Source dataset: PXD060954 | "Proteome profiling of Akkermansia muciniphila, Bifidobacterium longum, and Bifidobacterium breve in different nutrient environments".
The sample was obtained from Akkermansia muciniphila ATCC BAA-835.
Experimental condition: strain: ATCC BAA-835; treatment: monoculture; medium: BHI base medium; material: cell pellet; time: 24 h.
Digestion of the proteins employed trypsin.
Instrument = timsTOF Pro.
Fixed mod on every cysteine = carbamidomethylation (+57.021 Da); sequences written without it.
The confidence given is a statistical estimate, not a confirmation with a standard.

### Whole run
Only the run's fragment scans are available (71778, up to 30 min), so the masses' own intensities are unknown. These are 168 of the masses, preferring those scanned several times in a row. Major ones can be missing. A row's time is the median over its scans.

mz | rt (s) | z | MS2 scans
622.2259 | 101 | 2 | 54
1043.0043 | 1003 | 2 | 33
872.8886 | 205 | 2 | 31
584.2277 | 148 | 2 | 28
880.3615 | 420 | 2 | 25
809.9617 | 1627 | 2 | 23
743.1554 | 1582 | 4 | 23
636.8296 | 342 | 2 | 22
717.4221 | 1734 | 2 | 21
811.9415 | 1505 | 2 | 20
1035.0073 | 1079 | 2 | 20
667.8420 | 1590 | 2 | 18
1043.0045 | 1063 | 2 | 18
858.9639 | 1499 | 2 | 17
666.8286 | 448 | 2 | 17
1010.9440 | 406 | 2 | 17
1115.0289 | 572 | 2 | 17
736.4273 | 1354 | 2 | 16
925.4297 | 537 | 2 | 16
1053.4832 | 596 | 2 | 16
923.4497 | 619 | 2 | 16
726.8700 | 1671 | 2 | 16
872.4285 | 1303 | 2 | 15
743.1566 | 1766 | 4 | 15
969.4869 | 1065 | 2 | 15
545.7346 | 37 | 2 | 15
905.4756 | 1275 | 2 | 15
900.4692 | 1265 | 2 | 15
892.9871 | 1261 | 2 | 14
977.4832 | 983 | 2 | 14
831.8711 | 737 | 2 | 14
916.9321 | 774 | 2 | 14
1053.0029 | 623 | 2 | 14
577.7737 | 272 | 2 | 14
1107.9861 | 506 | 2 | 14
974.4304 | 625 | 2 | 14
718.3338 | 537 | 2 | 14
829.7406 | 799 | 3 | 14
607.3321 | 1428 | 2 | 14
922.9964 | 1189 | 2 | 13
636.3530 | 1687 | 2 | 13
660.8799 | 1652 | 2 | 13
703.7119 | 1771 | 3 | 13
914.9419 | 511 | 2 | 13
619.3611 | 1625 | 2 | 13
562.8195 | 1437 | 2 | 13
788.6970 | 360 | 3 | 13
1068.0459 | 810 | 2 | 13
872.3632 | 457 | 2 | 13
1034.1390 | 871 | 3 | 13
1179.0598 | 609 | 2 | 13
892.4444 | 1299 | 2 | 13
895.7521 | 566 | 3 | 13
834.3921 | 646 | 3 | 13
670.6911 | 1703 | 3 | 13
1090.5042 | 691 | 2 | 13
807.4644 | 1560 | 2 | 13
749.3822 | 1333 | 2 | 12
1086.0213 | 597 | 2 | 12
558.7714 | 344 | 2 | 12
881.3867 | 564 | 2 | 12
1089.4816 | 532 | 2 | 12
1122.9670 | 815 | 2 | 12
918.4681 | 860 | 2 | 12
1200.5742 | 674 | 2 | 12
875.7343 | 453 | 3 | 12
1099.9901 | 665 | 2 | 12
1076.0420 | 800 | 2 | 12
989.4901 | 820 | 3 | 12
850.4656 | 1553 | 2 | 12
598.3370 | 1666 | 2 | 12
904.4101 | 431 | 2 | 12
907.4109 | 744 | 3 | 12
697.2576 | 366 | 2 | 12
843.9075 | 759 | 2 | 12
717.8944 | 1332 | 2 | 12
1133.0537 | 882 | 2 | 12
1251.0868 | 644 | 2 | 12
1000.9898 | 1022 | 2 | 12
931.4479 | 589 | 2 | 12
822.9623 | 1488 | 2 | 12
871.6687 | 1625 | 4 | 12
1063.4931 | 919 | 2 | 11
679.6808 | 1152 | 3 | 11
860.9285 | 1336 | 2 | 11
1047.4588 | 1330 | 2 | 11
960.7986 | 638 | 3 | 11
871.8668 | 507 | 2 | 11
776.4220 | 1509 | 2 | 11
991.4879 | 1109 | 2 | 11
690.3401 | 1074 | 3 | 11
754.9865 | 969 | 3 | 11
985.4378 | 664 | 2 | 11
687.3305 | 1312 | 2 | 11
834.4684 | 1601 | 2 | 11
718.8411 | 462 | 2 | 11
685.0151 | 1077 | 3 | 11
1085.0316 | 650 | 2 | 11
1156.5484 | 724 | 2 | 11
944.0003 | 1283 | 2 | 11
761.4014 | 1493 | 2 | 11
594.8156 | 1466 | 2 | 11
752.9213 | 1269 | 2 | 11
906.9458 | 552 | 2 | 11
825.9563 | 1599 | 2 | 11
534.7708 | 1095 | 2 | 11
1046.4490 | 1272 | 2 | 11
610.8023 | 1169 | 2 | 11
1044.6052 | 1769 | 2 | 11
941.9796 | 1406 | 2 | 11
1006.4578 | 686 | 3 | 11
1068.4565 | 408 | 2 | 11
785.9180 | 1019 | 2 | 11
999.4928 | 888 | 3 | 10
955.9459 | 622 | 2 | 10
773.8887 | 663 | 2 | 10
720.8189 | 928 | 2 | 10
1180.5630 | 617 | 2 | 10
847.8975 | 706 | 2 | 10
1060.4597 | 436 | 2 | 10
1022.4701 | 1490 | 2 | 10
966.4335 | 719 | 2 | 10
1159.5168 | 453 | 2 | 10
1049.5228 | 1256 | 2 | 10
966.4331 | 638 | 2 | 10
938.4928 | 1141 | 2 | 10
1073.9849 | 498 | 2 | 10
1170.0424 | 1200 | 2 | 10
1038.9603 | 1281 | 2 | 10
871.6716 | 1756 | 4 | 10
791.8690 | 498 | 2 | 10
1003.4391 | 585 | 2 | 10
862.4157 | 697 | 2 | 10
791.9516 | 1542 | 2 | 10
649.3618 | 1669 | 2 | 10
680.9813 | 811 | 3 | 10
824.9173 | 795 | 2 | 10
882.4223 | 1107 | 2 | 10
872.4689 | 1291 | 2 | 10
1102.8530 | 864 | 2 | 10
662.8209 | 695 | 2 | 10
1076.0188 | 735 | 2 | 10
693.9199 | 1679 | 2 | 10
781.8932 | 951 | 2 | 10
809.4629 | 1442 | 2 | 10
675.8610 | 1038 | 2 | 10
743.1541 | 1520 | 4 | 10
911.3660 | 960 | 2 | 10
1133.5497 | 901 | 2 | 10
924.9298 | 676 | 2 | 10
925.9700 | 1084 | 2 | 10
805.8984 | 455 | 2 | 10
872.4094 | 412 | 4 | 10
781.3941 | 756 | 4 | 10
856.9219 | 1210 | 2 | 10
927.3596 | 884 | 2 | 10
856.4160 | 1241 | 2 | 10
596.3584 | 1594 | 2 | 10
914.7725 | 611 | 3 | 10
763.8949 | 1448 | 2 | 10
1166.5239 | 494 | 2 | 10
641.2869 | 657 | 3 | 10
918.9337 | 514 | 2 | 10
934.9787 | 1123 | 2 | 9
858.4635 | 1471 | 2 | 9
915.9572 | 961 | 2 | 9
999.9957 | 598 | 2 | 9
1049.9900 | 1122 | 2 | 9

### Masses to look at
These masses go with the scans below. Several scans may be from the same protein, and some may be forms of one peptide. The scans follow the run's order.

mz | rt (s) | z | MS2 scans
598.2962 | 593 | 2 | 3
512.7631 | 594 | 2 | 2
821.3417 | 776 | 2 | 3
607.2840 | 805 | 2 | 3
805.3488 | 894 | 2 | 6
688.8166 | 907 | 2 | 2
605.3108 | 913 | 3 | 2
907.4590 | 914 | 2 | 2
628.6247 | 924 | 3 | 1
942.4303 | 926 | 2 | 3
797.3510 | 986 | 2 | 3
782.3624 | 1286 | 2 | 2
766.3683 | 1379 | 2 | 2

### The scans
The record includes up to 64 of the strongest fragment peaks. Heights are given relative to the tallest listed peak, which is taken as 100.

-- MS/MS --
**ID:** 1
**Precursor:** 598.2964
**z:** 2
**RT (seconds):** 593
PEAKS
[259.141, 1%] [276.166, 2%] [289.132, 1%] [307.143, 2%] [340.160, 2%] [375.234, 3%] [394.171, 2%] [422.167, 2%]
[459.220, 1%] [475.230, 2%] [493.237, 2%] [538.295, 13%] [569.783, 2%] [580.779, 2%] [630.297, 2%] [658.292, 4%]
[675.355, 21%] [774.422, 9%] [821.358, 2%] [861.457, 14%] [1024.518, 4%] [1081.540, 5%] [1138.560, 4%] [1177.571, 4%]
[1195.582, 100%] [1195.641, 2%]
Peak assignments:
1195.582	parent
675.355	y5
861.457	y7
538.295	y4
774.422	y6
1081.540	y9
658.292	b7
1024.518	y8
1138.560	y10
375.234	y3
569.783	y10 2+
394.171	a5
276.166	y2
422.167	b5
630.297	a7
821.358	b8
259.141	y2-NH3
Top candidate: GGGYSVHYVTR (prob. 99%)
Source protein: L-fucose isomerase (fucI, B2UN39)

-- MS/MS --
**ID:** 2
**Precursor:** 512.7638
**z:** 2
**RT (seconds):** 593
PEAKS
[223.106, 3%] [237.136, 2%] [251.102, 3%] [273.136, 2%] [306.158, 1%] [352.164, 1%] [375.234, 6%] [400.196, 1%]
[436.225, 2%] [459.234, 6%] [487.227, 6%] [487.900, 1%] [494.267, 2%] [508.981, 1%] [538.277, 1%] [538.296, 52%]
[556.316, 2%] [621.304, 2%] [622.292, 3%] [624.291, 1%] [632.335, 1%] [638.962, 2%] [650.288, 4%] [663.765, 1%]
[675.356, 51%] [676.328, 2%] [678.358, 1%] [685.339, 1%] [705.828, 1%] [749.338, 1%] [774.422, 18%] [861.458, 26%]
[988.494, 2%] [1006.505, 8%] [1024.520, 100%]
Relative to scan 1, this peptide measures about 171.07 Da lighter. Shared peaks include that scan's y3, y4, y5, y6 and y7. Moved by the same mass: scan 1's b5 to 251.102 (b2 here), b7 to 487.227 (b4 here), b8 to 650.288 (b5 here).
Peak assignments:
1024.520	parent
538.296	y4
675.356	y5
861.458	y7
774.422	y6
459.234	a4
487.227	b4
375.234	y3
650.288	b5
251.102	b2
223.106	a2
622.292	a5
237.136	internal VH
400.196	internal VHY
Top candidate: YSVHYVTR (prob. 99%)
Source protein: L-fucose isomerase (fucI, B2UN39)

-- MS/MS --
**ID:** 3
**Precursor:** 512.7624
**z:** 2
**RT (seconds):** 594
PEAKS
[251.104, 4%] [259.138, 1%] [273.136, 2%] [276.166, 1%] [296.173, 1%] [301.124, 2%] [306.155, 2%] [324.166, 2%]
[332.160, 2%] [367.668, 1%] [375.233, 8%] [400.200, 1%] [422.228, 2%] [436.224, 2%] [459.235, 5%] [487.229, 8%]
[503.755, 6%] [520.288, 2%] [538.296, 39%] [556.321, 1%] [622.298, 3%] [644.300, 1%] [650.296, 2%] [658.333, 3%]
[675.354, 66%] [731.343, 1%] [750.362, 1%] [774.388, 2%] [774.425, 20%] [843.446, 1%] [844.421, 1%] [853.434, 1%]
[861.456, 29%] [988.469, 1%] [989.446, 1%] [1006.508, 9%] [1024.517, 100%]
Same precursor as scan 2 and at about the same time. Recurring here: that scan's b2, b4, b5, y3, y4, y5, y6 and y7.
Peak assignments:
1024.517	parent
675.354	y5
538.296	y4
861.456	y7
774.425	y6
375.233	y3
487.229	b4
503.755	parent-H2O 2+
459.235	a4
251.104	b2
658.333	y5-NH3
622.298	a5
650.296	b5
422.228	y7-H2O 2+
306.155	internal SVH-H2O
324.166	internal SVH
520.288	y4-H2O
332.160	b3-H2O
400.200	internal VHY
843.446	y7-H2O
276.166	y2
731.343	b6-H2O
259.138	y2-NH3
844.421	y7-NH3
Top candidate: YSVHYVTR (prob. 99%)
Source protein: L-fucose isomerase (fucI, B2UN39)

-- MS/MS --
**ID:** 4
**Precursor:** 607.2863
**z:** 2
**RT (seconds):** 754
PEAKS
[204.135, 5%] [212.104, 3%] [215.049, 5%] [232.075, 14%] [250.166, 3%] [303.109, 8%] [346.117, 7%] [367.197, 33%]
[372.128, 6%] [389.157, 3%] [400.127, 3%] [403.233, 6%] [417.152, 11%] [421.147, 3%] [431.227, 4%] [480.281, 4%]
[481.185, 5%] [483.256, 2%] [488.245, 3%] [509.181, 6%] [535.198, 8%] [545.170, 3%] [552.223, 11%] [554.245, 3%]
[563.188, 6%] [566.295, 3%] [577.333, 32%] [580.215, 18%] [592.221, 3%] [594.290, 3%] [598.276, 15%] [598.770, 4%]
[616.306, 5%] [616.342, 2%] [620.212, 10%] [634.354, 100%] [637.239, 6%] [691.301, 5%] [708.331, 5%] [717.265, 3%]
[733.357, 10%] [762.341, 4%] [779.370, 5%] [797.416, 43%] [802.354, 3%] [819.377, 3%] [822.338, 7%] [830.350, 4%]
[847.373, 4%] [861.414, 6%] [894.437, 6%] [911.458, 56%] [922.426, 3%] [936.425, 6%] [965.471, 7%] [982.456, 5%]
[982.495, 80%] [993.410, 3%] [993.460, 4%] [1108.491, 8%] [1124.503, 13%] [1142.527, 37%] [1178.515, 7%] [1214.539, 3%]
Peak assignments:
634.354	y6
982.495	y9
911.458	y8
797.416	y7
1142.527	y10
367.197	y3
577.333	y5
580.215	b5
598.276	parent-H2O 2+
232.075	b2
417.152	b4
552.223	a5
620.212	b6-NH3
303.109	b3
346.117	internal CAN
965.471	y9-NH3
894.437	y8-NH3
509.181	internal CANY
637.239	b6
563.188	b5-NH3
204.135	y2
598.770	parent-NH3 2+
830.350	b8-NH3
480.281	y4
847.373	b8
431.227	internal YGPL
389.157	a4
400.127	b4-NH3
819.377	a8
717.265	b7-NH3
993.410	b9-NH3
Top candidate: ACANYGPLYGK (prob. 99%)
Source protein: L-fucose isomerase (fucI, B2UN39)

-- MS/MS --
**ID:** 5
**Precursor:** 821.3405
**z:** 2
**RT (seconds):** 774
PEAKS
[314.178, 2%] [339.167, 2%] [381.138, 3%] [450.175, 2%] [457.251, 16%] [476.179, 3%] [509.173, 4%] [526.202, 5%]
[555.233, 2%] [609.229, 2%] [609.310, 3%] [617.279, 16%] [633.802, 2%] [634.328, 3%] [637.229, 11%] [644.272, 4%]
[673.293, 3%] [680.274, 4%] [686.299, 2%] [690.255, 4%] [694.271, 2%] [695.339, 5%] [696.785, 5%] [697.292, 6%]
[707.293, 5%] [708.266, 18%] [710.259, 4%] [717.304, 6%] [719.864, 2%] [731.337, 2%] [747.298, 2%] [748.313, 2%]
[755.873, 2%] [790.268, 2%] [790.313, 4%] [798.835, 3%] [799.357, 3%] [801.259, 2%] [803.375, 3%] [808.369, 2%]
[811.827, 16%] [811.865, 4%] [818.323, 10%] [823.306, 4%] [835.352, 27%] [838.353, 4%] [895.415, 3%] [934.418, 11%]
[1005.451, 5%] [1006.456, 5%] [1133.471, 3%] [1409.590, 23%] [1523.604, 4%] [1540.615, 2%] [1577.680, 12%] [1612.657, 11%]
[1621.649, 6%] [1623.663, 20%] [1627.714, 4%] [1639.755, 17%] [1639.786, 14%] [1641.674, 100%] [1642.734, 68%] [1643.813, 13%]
Peak assignments:
1641.674	parent
835.352	y6
1409.590	y11
708.266	b6
457.251	y4
617.279	y5
637.229	b5
934.418	y7
818.323	y6-NH3
697.292	y11-NH3 2+ isotope
1006.456	y8 isotope
1005.451	y8
696.785	y11-NH3 2+
1523.604	y12-NH3
644.272	b6-CH4SO
790.313	b7-NH3
509.173	b4
690.255	b6-H2O
680.274	a6
476.179	internal M[+15.9949]EQA
1540.615	y12
Top candidate: TMM[+15.9949]EQAVW[+31.9898]CPANR (prob. 85%)
Source protein: L-fucose isomerase (fucI, B2UN39)

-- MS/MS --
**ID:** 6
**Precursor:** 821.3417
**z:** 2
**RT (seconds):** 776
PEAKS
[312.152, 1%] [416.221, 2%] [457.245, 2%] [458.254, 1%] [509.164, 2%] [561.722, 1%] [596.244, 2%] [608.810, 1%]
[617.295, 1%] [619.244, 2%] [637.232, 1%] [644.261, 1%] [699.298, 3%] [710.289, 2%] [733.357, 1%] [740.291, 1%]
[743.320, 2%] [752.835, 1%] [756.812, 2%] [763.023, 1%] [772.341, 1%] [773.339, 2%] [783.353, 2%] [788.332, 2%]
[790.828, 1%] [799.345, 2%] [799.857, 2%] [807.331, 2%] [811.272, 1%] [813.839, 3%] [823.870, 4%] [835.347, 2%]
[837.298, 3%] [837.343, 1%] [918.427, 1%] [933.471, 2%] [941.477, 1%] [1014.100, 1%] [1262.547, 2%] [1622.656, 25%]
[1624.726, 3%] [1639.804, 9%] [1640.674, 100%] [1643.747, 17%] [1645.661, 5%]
Peak assignments:
457.245	y4
807.331	b7
509.164	b4
1262.547	y10
835.347	y6
617.295	y5
637.232	b5
Top candidate: TMM[+15.9949]EQAVW[+31.9898]CPANR (prob. 25%); else TM[+15.9949]MEQAVW[+31.9898]CPANR (prob. 15%)
Source protein: L-fucose isomerase (fucI, B2UN39), if the peptide is right

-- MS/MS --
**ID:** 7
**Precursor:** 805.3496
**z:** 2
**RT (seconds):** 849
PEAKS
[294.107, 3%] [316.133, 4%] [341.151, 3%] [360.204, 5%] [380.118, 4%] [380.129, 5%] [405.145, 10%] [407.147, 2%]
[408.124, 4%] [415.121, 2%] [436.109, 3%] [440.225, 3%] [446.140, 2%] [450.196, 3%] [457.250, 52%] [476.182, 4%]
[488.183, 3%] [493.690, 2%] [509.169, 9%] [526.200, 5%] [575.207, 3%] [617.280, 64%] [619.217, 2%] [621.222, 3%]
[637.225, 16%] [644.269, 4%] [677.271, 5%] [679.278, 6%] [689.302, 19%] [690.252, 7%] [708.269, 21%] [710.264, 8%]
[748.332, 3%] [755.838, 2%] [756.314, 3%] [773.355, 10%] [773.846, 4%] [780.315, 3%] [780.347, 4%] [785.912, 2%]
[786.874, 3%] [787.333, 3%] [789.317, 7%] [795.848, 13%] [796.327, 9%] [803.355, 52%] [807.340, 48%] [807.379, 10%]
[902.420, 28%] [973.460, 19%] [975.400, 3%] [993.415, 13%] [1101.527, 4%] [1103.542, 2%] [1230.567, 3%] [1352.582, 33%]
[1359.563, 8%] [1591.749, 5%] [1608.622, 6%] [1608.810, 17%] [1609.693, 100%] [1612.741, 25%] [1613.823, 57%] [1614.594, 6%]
Against scan 5, this peptide measures about 31.98 Da lighter. The peaks in common include scan 5's b4, b5, b6, y4 and y5. Shifted by that mass: that scan's y6 to 803.355, y7 to 902.420, y8 to 973.460.
Peak assignments:
1609.693	parent
617.280	y5
803.355	y6
457.250	y4
807.340	b7
902.420	y7
708.269	b6
973.460	y8
689.302	y11 2+
637.225	b5
993.415	b8
405.145	internal M[+15.9949]EQ
509.169	b4
690.252	b6-H2O
789.317	b7-H2O
380.129	b3
360.204	y3
644.269	b6-CH4SO
408.124	internal MM[+15.9949]E
476.182	internal M[+15.9949]EQA
1101.527	y9
316.133	b3-CH4SO
440.225	y4-NH3
1230.567	y10
975.400	b8-H2O
619.217	b5-H2O
Top candidate: TMM[+15.9949]EQAVWCPANR (prob. 99%)
Source protein: L-fucose isomerase (fucI, B2UN39)

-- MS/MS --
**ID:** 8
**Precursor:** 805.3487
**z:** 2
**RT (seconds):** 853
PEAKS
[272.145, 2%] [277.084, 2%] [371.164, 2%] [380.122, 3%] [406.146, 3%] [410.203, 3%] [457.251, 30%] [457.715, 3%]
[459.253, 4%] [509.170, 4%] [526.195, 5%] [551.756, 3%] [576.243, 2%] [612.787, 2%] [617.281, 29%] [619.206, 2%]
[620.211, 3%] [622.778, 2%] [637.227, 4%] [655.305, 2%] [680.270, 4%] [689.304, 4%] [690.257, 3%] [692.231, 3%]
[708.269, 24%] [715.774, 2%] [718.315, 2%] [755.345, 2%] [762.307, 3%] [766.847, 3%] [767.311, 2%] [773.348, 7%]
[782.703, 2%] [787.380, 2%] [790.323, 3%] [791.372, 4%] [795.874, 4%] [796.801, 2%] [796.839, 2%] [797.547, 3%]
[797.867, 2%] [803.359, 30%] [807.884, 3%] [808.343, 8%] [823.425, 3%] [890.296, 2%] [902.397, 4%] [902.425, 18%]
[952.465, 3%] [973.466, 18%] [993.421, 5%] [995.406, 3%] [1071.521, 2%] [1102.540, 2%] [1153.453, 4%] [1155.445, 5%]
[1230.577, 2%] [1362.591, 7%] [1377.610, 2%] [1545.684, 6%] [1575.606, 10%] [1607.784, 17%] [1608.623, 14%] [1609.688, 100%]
The same precursor as scan 7 and at about the same time. Recurring here: that scan's b8, y4, y5, y6, y7, y8, y10 and y11 2+.
Peak assignments:
1609.688	parent
803.359	y6
457.251	y4
617.281	y5
708.269	b6
902.425	y7
973.466	y8
773.348	parent-CH4SO 2+
993.421	b8
637.227	b5
509.170	b4
680.270	a6
689.304	y11 2+
1153.453	b9
620.211	b5-NH3
690.257	b6-H2O
790.323	b7-NH3
796.839	parent-NH3 2+
277.084	internal M[+15.9949]E
1230.577	y10
1377.610	y11
Top candidate: TMM[+15.9949]EQAVWCPANR (prob. 98%)
Source protein: L-fucose isomerase (fucI, B2UN39)

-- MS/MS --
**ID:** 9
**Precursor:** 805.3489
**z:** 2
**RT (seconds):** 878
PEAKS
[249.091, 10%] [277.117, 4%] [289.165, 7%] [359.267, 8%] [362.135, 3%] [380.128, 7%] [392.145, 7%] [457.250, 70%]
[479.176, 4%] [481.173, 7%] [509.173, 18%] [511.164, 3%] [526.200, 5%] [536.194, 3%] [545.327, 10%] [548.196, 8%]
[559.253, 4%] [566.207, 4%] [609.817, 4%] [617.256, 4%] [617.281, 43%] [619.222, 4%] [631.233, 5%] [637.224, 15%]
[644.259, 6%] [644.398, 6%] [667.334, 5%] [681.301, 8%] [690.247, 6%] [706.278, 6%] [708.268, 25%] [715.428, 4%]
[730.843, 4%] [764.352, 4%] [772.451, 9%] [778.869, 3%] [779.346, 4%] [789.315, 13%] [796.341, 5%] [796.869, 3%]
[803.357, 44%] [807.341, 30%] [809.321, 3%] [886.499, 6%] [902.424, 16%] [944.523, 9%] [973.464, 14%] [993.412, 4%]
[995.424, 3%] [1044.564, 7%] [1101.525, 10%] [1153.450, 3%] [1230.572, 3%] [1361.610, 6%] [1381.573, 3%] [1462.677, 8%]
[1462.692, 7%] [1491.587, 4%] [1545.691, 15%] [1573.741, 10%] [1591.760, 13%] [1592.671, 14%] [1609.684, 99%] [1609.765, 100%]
Same precursor as scan 8 and at about the same time. A modification may sit on another residue here, which would move the fragments between the two sites. The peaks in common include scan 8's b8, b9, y4, y5, y6, y7, y8 and y10.
Peak assignments:
1609.684	parent
457.250	y4
803.357	y6
617.281	y5
807.341	b7
708.268	b6
509.173	b4
902.424	y7
637.224	b5
973.464	y8
789.315	b7-H2O
249.091	b2
1101.525	y9
681.301	y11 2+
380.128	b3
289.165	y2
1361.610	y11
690.247	b6-H2O
796.341	parent-H2O 2+
993.412	b8
779.346	a7
619.222	b5-H2O
1153.450	b9
1230.572	y10
Top candidate: TM[+15.9949]MEQAVWCPANR (prob. 98%)
Source protein: L-fucose isomerase (fucI, B2UN39)
Further peaks fit a co-eluting peptide: FEDSSTGNGAVDAVIK/2 at m/z 805.39, with b2 277.117, y3 359.267, b3 392.145, b4 479.176, y5 545.327, b5 566.207, y6 644.398, y8 772.451, y9 886.499, y11 1044.564, y15 1462.692

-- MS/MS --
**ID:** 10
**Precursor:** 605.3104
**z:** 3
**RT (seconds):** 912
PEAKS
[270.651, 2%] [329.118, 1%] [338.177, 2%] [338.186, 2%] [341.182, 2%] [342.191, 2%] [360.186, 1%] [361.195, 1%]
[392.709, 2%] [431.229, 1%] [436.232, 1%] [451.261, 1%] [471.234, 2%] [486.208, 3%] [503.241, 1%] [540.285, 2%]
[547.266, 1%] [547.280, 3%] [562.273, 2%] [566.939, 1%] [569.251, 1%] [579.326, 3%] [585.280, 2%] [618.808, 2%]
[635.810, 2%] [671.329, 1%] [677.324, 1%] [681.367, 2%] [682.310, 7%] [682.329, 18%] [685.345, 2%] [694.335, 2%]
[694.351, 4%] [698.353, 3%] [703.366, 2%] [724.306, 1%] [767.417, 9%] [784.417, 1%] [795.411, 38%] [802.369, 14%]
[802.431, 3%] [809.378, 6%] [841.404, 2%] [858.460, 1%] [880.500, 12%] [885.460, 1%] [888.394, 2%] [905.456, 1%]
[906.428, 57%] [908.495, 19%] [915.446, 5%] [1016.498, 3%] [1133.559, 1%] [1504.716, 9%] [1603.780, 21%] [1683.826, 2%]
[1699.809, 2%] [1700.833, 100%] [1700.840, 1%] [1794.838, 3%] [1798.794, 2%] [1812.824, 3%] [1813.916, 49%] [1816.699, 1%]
Peak assignments:
906.428	y7
1813.916	parent
795.411	b7
1603.780	y13
908.495	b8
682.329	b12 2+
880.500	a8
767.417	a7
1504.716	y12
809.378	y6
694.351	y5
579.326	y4
486.208	internal YAHN
1683.826	y14-NH3
681.367	b6
338.186	y2
635.810	y10 2+
471.234	internal VYAH
431.229	internal PVYA
1700.840	y14
677.324	y5-NH3
1133.559	y9
671.329	y11 2+
569.251	internal PDDQI
436.232	internal AHNI
451.261	y3
Top candidate: IPVYAHNIPDDQIYR (prob. 99%)
Source protein: L-fucose isomerase (fucI, B2UN39)

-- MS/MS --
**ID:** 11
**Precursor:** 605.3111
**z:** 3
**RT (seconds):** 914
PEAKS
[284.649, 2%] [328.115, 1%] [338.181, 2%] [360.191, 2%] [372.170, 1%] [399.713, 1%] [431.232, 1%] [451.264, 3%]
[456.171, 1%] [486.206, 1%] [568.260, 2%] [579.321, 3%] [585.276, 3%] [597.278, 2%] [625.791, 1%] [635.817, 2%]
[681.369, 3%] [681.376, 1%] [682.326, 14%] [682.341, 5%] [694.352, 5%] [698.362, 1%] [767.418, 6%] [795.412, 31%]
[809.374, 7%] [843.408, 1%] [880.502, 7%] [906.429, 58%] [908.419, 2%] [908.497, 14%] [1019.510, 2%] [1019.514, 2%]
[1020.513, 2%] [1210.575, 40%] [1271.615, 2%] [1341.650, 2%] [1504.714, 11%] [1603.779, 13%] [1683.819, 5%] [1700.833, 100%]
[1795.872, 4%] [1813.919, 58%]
Same precursor as scan 10 and at about the same time. Recurring here: scan 10's y4, y5, y6, y7, y10 2+, y12, y13 and y14.
Peak assignments:
1700.833	y14
1813.919	parent
906.429	y7
795.412	b7
908.497	b8
682.326	internal PVYAHN
1603.779	y13
1504.714	y12
880.502	a8
809.374	y6
767.418	a7
1683.819	y14-NH3
694.352	y5
451.264	y3
579.321	y4
681.369	b6
1341.650	y11
338.181	y2
635.817	y10 2+
1019.514	y8
360.191	internal PVY
486.206	internal YAHN
456.171	internal PDDQ
328.115	internal PDD
Top candidate: IPVYAHNIPDDQIYR (prob. 99%)
Source protein: L-fucose isomerase (fucI, B2UN39)

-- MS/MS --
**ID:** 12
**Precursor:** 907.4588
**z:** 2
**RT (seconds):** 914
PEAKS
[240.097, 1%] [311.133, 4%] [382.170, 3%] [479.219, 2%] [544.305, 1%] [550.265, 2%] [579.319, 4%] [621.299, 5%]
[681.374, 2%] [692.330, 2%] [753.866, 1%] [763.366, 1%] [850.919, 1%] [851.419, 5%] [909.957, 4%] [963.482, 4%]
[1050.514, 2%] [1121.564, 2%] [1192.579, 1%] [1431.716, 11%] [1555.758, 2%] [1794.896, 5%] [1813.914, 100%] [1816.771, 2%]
Peak assignments:
1813.914	parent
579.319	y4
681.374	b6
850.919	y14 2+
544.305	b5
Top candidate: IPVYAHNIPDDQIYR (prob. 65%)
Source protein: L-fucose isomerase (fucI, B2UN39), if the peptide is right

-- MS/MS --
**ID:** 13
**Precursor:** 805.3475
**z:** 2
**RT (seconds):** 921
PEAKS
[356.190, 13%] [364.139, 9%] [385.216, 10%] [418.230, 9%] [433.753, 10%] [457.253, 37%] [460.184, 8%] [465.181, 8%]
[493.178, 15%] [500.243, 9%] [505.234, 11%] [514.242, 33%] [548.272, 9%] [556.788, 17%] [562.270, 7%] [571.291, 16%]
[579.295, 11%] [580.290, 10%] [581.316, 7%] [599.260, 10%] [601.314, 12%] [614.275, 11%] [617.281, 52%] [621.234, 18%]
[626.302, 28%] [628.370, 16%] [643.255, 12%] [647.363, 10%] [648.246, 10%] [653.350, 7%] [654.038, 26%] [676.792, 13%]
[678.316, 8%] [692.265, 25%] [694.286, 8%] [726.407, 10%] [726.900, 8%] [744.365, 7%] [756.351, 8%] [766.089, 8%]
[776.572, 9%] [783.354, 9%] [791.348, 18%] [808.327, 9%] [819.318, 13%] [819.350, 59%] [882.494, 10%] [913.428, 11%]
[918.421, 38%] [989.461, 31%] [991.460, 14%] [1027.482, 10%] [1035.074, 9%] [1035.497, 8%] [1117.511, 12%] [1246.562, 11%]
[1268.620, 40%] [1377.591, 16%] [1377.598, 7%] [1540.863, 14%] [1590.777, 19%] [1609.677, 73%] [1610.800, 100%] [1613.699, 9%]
Same precursor as scan 8. A modification may sit on another residue here, which would move the fragments between the two sites. Shared peaks include scan 8's y4, y5 and y11.
Peak assignments:
819.350	y6
617.281	y5
918.421	y7
457.253	y4
989.461	y8
692.265	b6
621.234	b5
791.348	b7
493.178	b4
1117.511	y9
1246.562	y10
364.139	b3
465.181	a4
460.184	internal MEQA
1377.598	y11
Top candidate: TMMEQAVW[+15.9949]CPANR (prob. 98%)
Source protein: L-fucose isomerase (fucI, B2UN39)

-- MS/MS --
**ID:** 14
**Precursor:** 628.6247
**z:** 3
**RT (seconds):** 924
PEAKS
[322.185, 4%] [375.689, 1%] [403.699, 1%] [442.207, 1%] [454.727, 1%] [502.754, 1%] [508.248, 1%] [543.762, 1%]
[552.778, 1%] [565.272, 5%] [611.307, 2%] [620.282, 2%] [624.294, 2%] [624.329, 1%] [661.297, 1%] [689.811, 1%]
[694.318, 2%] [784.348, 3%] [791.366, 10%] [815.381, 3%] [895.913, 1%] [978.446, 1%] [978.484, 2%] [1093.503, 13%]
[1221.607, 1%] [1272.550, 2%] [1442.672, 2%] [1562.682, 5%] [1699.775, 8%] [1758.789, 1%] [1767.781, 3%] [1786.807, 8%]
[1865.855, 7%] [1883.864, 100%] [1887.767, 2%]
Peak assignments:
1883.864	parent
1093.503	b11
791.366	y7
1786.807	y17
1699.775	y16
1562.682	b16
565.272	y5
322.185	y2
694.318	y6
1442.672	y14
1272.550	y12
978.484	b10
442.207	b4
403.699	b8 2+
508.248	y4
Top candidate: PSAWGLHGTADPEGADFR (prob. 99%)
Source protein: L-fucose isomerase (fucI, B2UN39)

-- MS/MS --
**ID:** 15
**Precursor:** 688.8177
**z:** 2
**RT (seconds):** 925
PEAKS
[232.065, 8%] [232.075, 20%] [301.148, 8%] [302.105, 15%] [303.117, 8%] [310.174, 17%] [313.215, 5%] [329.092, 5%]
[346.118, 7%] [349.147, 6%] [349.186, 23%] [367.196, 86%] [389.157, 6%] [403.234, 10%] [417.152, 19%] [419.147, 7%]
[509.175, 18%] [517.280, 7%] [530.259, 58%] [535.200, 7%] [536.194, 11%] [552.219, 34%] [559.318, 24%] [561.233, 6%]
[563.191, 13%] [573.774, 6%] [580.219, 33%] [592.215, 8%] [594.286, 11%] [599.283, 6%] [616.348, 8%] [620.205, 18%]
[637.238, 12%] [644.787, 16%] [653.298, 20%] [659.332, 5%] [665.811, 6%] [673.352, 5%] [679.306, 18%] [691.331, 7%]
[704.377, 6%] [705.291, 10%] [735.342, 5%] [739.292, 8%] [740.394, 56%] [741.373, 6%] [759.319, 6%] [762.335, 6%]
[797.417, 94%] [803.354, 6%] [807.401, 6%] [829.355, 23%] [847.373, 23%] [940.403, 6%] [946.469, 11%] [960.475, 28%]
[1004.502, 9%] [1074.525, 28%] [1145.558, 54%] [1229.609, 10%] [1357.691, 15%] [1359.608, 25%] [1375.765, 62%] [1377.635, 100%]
Compared with scan 4, this peptide measures about 163.06 Da heavier. Shared peaks include that scan's b2, b4, b5, b6 and b8. Shifted by that mass: scan 4's y2 to 367.196 (y3 here), y3 to 530.259 (y4 here), y5 to 740.394 (y6 here), y6 to 797.417 (y7 here), y7 to 960.475 (y8 here).
Peak assignments:
797.417	y7
367.196	y3
530.259	y4
740.394	y6
1145.558	y10
552.219	a5
580.219	b5
1074.525	y9
960.475	y8
559.318	internal PLYGK
847.373	b8
349.186	y3-H2O
829.355	b8-H2O
232.075	b2
653.298	y11 2+
417.152	b4
620.205	b6-NH3
310.174	y2
644.787	y11-NH3 2+
563.191	b5-NH3
637.238	b6
346.118	internal CAN
349.147	internal ANY
389.157	a4
Top candidate: ACANYGPLYGKY (prob. 99%)
Source protein: L-fucose isomerase (fucI, B2UN39)

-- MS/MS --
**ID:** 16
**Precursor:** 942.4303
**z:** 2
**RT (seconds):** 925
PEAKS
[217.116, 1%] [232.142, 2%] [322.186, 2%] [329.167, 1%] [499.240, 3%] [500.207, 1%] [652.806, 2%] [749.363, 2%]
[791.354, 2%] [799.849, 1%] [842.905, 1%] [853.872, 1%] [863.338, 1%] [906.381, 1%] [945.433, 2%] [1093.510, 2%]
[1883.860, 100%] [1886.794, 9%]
The same neutral mass as scan 14, in a different charge state and at about the same time. Recurring here: that scan's b11, y2 and y7.
Peak assignments:
1883.860	parent
499.240	b5
791.354	y7
749.363	b7
322.186	y2
1093.510	b11
906.381	y8
Top candidate: PSAWGLHGTADPEGADFR (prob. 80%)
Source protein: L-fucose isomerase (fucI, B2UN39), if the peptide is right

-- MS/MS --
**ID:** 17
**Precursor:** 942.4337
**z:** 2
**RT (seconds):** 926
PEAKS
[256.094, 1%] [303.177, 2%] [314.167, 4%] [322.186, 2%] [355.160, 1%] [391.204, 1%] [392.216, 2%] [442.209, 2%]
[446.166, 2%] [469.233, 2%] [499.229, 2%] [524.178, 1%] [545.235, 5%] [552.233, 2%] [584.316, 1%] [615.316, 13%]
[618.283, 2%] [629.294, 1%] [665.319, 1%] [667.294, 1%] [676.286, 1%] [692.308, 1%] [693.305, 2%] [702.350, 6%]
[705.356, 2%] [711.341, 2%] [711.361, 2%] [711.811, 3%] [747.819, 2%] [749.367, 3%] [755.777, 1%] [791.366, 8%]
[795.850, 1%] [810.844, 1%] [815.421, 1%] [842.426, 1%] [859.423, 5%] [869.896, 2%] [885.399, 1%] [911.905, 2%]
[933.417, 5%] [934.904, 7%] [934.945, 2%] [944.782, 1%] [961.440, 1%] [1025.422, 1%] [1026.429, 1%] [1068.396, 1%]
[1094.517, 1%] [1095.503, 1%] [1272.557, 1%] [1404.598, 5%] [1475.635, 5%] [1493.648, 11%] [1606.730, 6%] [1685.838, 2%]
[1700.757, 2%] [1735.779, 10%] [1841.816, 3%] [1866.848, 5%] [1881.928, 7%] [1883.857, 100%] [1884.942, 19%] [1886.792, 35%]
The same neutral mass as scan 14, at another charge and at about the same time. Recurring here: that scan's b4, y2, y7 and y12.
Peak assignments:
1883.857	parent
791.366	y7
749.367	b7
322.186	y2
442.209	b4
499.229	b5
1272.557	y12
885.399	y17-NH3 2+
Top candidate: PSAWGLHGTADPEGADFR (prob. 70%)
Source protein: L-fucose isomerase (fucI, B2UN39), if the peptide is right

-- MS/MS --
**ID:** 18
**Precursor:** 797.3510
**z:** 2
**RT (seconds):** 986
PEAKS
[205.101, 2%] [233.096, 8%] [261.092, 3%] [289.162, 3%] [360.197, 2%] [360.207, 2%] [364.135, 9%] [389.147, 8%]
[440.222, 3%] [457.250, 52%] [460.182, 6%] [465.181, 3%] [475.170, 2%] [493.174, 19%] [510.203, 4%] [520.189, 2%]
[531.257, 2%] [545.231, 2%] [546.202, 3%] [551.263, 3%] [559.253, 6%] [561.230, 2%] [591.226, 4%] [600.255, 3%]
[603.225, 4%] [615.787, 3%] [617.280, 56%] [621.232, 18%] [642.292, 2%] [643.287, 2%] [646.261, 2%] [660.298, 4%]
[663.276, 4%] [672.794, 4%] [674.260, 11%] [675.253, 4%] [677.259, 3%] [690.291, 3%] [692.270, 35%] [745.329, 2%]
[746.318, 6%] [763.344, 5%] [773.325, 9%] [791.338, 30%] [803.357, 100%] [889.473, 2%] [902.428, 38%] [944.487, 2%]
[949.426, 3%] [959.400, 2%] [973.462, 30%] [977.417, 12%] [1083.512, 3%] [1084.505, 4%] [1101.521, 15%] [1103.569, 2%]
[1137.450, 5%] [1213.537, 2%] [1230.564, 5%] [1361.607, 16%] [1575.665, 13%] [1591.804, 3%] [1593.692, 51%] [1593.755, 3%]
Against scan 13, this peptide measures about 15.99 Da lighter. Recurring here: that scan's b3, b4, b5, b6, b7, y4 and y5. Shifted by that mass: that scan's y6 to 803.357, y7 to 902.428, y8 to 973.462, y9 to 1101.521, y10 to 1230.564.
Peak assignments:
803.357	y6
617.280	y5
457.250	y4
1593.692	parent
902.428	y7
692.270	b6
791.338	b7
973.462	y8
493.174	b4
621.232	b5
1361.607	y11
1101.521	y9
977.417	b8
674.260	b6-H2O
773.325	b7-H2O
364.135	b3
389.147	internal MEQ
233.096	b2
460.182	internal MEQA
1137.450	b9
763.344	a7
1230.564	y10
603.225	b5-H2O
672.794	y11-NH3 2+
1084.505	y9-NH3
551.263	y9 2+
600.255	y5-NH3
615.787	y10 2+
949.426	a8
465.181	a4
289.162	y2
440.222	y4-NH3
360.197	y3
520.189	internal MMEQ
205.101	a2
475.170	b4-H2O
1213.537	y10-NH3
959.400	b8-H2O
Top candidate: TMMEQAVWCPANR (prob. 99%)
Source protein: L-fucose isomerase (fucI, B2UN39)

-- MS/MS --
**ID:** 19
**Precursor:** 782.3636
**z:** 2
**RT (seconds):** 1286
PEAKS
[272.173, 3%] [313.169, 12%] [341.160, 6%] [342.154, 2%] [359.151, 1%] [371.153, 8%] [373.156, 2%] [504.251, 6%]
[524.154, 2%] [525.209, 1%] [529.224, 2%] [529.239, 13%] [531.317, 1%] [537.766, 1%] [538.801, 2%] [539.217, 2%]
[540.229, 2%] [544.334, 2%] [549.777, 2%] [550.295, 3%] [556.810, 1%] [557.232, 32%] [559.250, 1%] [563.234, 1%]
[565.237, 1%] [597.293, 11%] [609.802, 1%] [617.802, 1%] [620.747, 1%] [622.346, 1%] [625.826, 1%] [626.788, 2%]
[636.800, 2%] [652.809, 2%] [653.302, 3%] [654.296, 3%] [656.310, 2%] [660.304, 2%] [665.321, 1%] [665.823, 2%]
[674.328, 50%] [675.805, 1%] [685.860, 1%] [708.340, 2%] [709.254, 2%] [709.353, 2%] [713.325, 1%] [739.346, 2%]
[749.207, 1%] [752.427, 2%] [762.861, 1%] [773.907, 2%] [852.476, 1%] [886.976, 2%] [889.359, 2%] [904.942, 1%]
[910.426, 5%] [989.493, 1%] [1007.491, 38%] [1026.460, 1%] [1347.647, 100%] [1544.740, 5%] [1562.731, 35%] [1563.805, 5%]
Peak assignments:
1347.647	y11
674.328	y11 2+
1007.491	y8
557.232	b5
529.239	a5
597.293	y9 2+
371.153	b4
341.160	internal PGW
504.251	y8 2+
910.426	y7
654.296	b6
272.173	y2
539.217	b5-H2O
708.340	y5
665.823	y11-NH3 2+
665.321	y11-H2O 2+
989.493	y8-H2O
Top candidate: TDPGWPTTW[+31.9898]FAPR (prob. 85%)
Source protein: L-fucose isomerase (fucI, B2UN39)

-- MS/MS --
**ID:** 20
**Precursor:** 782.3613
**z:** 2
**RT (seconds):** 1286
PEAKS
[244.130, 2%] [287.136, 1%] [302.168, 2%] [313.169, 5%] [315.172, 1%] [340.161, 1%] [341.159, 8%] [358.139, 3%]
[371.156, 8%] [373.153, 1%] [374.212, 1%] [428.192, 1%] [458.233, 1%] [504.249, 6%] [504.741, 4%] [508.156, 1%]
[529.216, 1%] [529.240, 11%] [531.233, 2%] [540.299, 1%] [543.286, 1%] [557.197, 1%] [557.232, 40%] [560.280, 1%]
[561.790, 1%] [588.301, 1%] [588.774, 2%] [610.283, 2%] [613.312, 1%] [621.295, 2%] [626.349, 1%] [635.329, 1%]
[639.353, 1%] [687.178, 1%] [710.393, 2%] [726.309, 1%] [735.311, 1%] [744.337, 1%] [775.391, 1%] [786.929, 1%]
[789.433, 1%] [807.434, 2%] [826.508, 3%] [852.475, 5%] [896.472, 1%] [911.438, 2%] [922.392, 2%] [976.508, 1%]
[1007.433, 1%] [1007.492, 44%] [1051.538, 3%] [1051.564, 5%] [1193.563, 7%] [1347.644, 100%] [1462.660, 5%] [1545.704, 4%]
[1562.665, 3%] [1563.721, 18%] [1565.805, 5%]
The same neutral mass and time as scan 19, whose b4, b5, y8, y8 2+ and y11 recur. So this is probably the same peptide, though this scan can't settle it alone.
Peak assignments: no assignments
Top candidate: no reliable match

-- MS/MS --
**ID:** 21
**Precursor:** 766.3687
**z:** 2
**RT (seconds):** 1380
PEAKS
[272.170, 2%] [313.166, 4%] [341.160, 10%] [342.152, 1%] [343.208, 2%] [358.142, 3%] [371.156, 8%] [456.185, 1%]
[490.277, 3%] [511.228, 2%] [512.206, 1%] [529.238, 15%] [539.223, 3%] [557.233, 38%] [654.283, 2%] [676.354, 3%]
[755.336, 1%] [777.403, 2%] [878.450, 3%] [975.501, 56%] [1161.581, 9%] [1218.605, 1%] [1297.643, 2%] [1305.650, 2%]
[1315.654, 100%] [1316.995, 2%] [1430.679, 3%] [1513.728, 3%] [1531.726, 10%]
Compared with scan 19, this peptide measures about 31.99 Da lighter. The peaks in common include that scan's b4, b5, b6 and y2. Moved by the same mass: that scan's y5 to 676.354, y7 to 878.450, y8 to 975.501, y11 to 1315.654.
Peak assignments:
1315.654	y11
975.501	y8
557.233	b5
529.238	a5
1531.726	parent
341.160	internal PGW
1161.581	y9
371.156	b4
490.277	y4
539.223	b5-H2O
676.354	y5
1430.679	y12
878.450	y7
654.283	b6
343.208	y3
1297.643	y11-H2O
777.403	y6
272.170	y2
1218.605	y10
456.185	internal DPGW
755.336	b7
Top candidate: TDPGWPTTWFAPR (prob. 99%)
Source protein: L-fucose isomerase (fucI, B2UN39)

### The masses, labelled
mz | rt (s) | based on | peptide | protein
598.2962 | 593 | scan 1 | GGGYSVHYVTR | fucI
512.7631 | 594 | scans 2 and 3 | YSVHYVTR | fucI
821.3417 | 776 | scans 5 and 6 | TMM[+15.9949]EQAVW[+31.9898]CPANR | fucI
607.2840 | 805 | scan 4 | ACANYGPLYGK | fucI
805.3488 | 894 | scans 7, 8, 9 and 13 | TMM[+15.9949]EQAVWCPANR | fucI
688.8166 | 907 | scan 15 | ACANYGPLYGKY | fucI
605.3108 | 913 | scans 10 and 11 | IPVYAHNIPDDQIYR | fucI
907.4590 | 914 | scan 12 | IPVYAHNIPDDQIYR (uncertain) | fucI, if the peptide is right
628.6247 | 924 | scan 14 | PSAWGLHGTADPEGADFR | fucI
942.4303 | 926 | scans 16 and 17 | PSAWGLHGTADPEGADFR (uncertain) | fucI, if the peptide is right
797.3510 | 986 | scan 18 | TMMEQAVWCPANR | fucI
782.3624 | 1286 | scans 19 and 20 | TDPGWPTTW[+31.9898]FAPR | fucI
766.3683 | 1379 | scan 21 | TDPGWPTTWFAPR | fucI

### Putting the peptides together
- Scans 1, 2, 3, 4, 5, 7, 8, 9, 10, 11, 13, 14, 15, 18, 19 and 21: 8 peptides of L-fucose isomerase (fucI, B2UN39). These scans cover residues 425-437, 442-452, 494-506 and 548-592 of its 592 residues. Scans 6, 12, 16 and 17 may belong here too.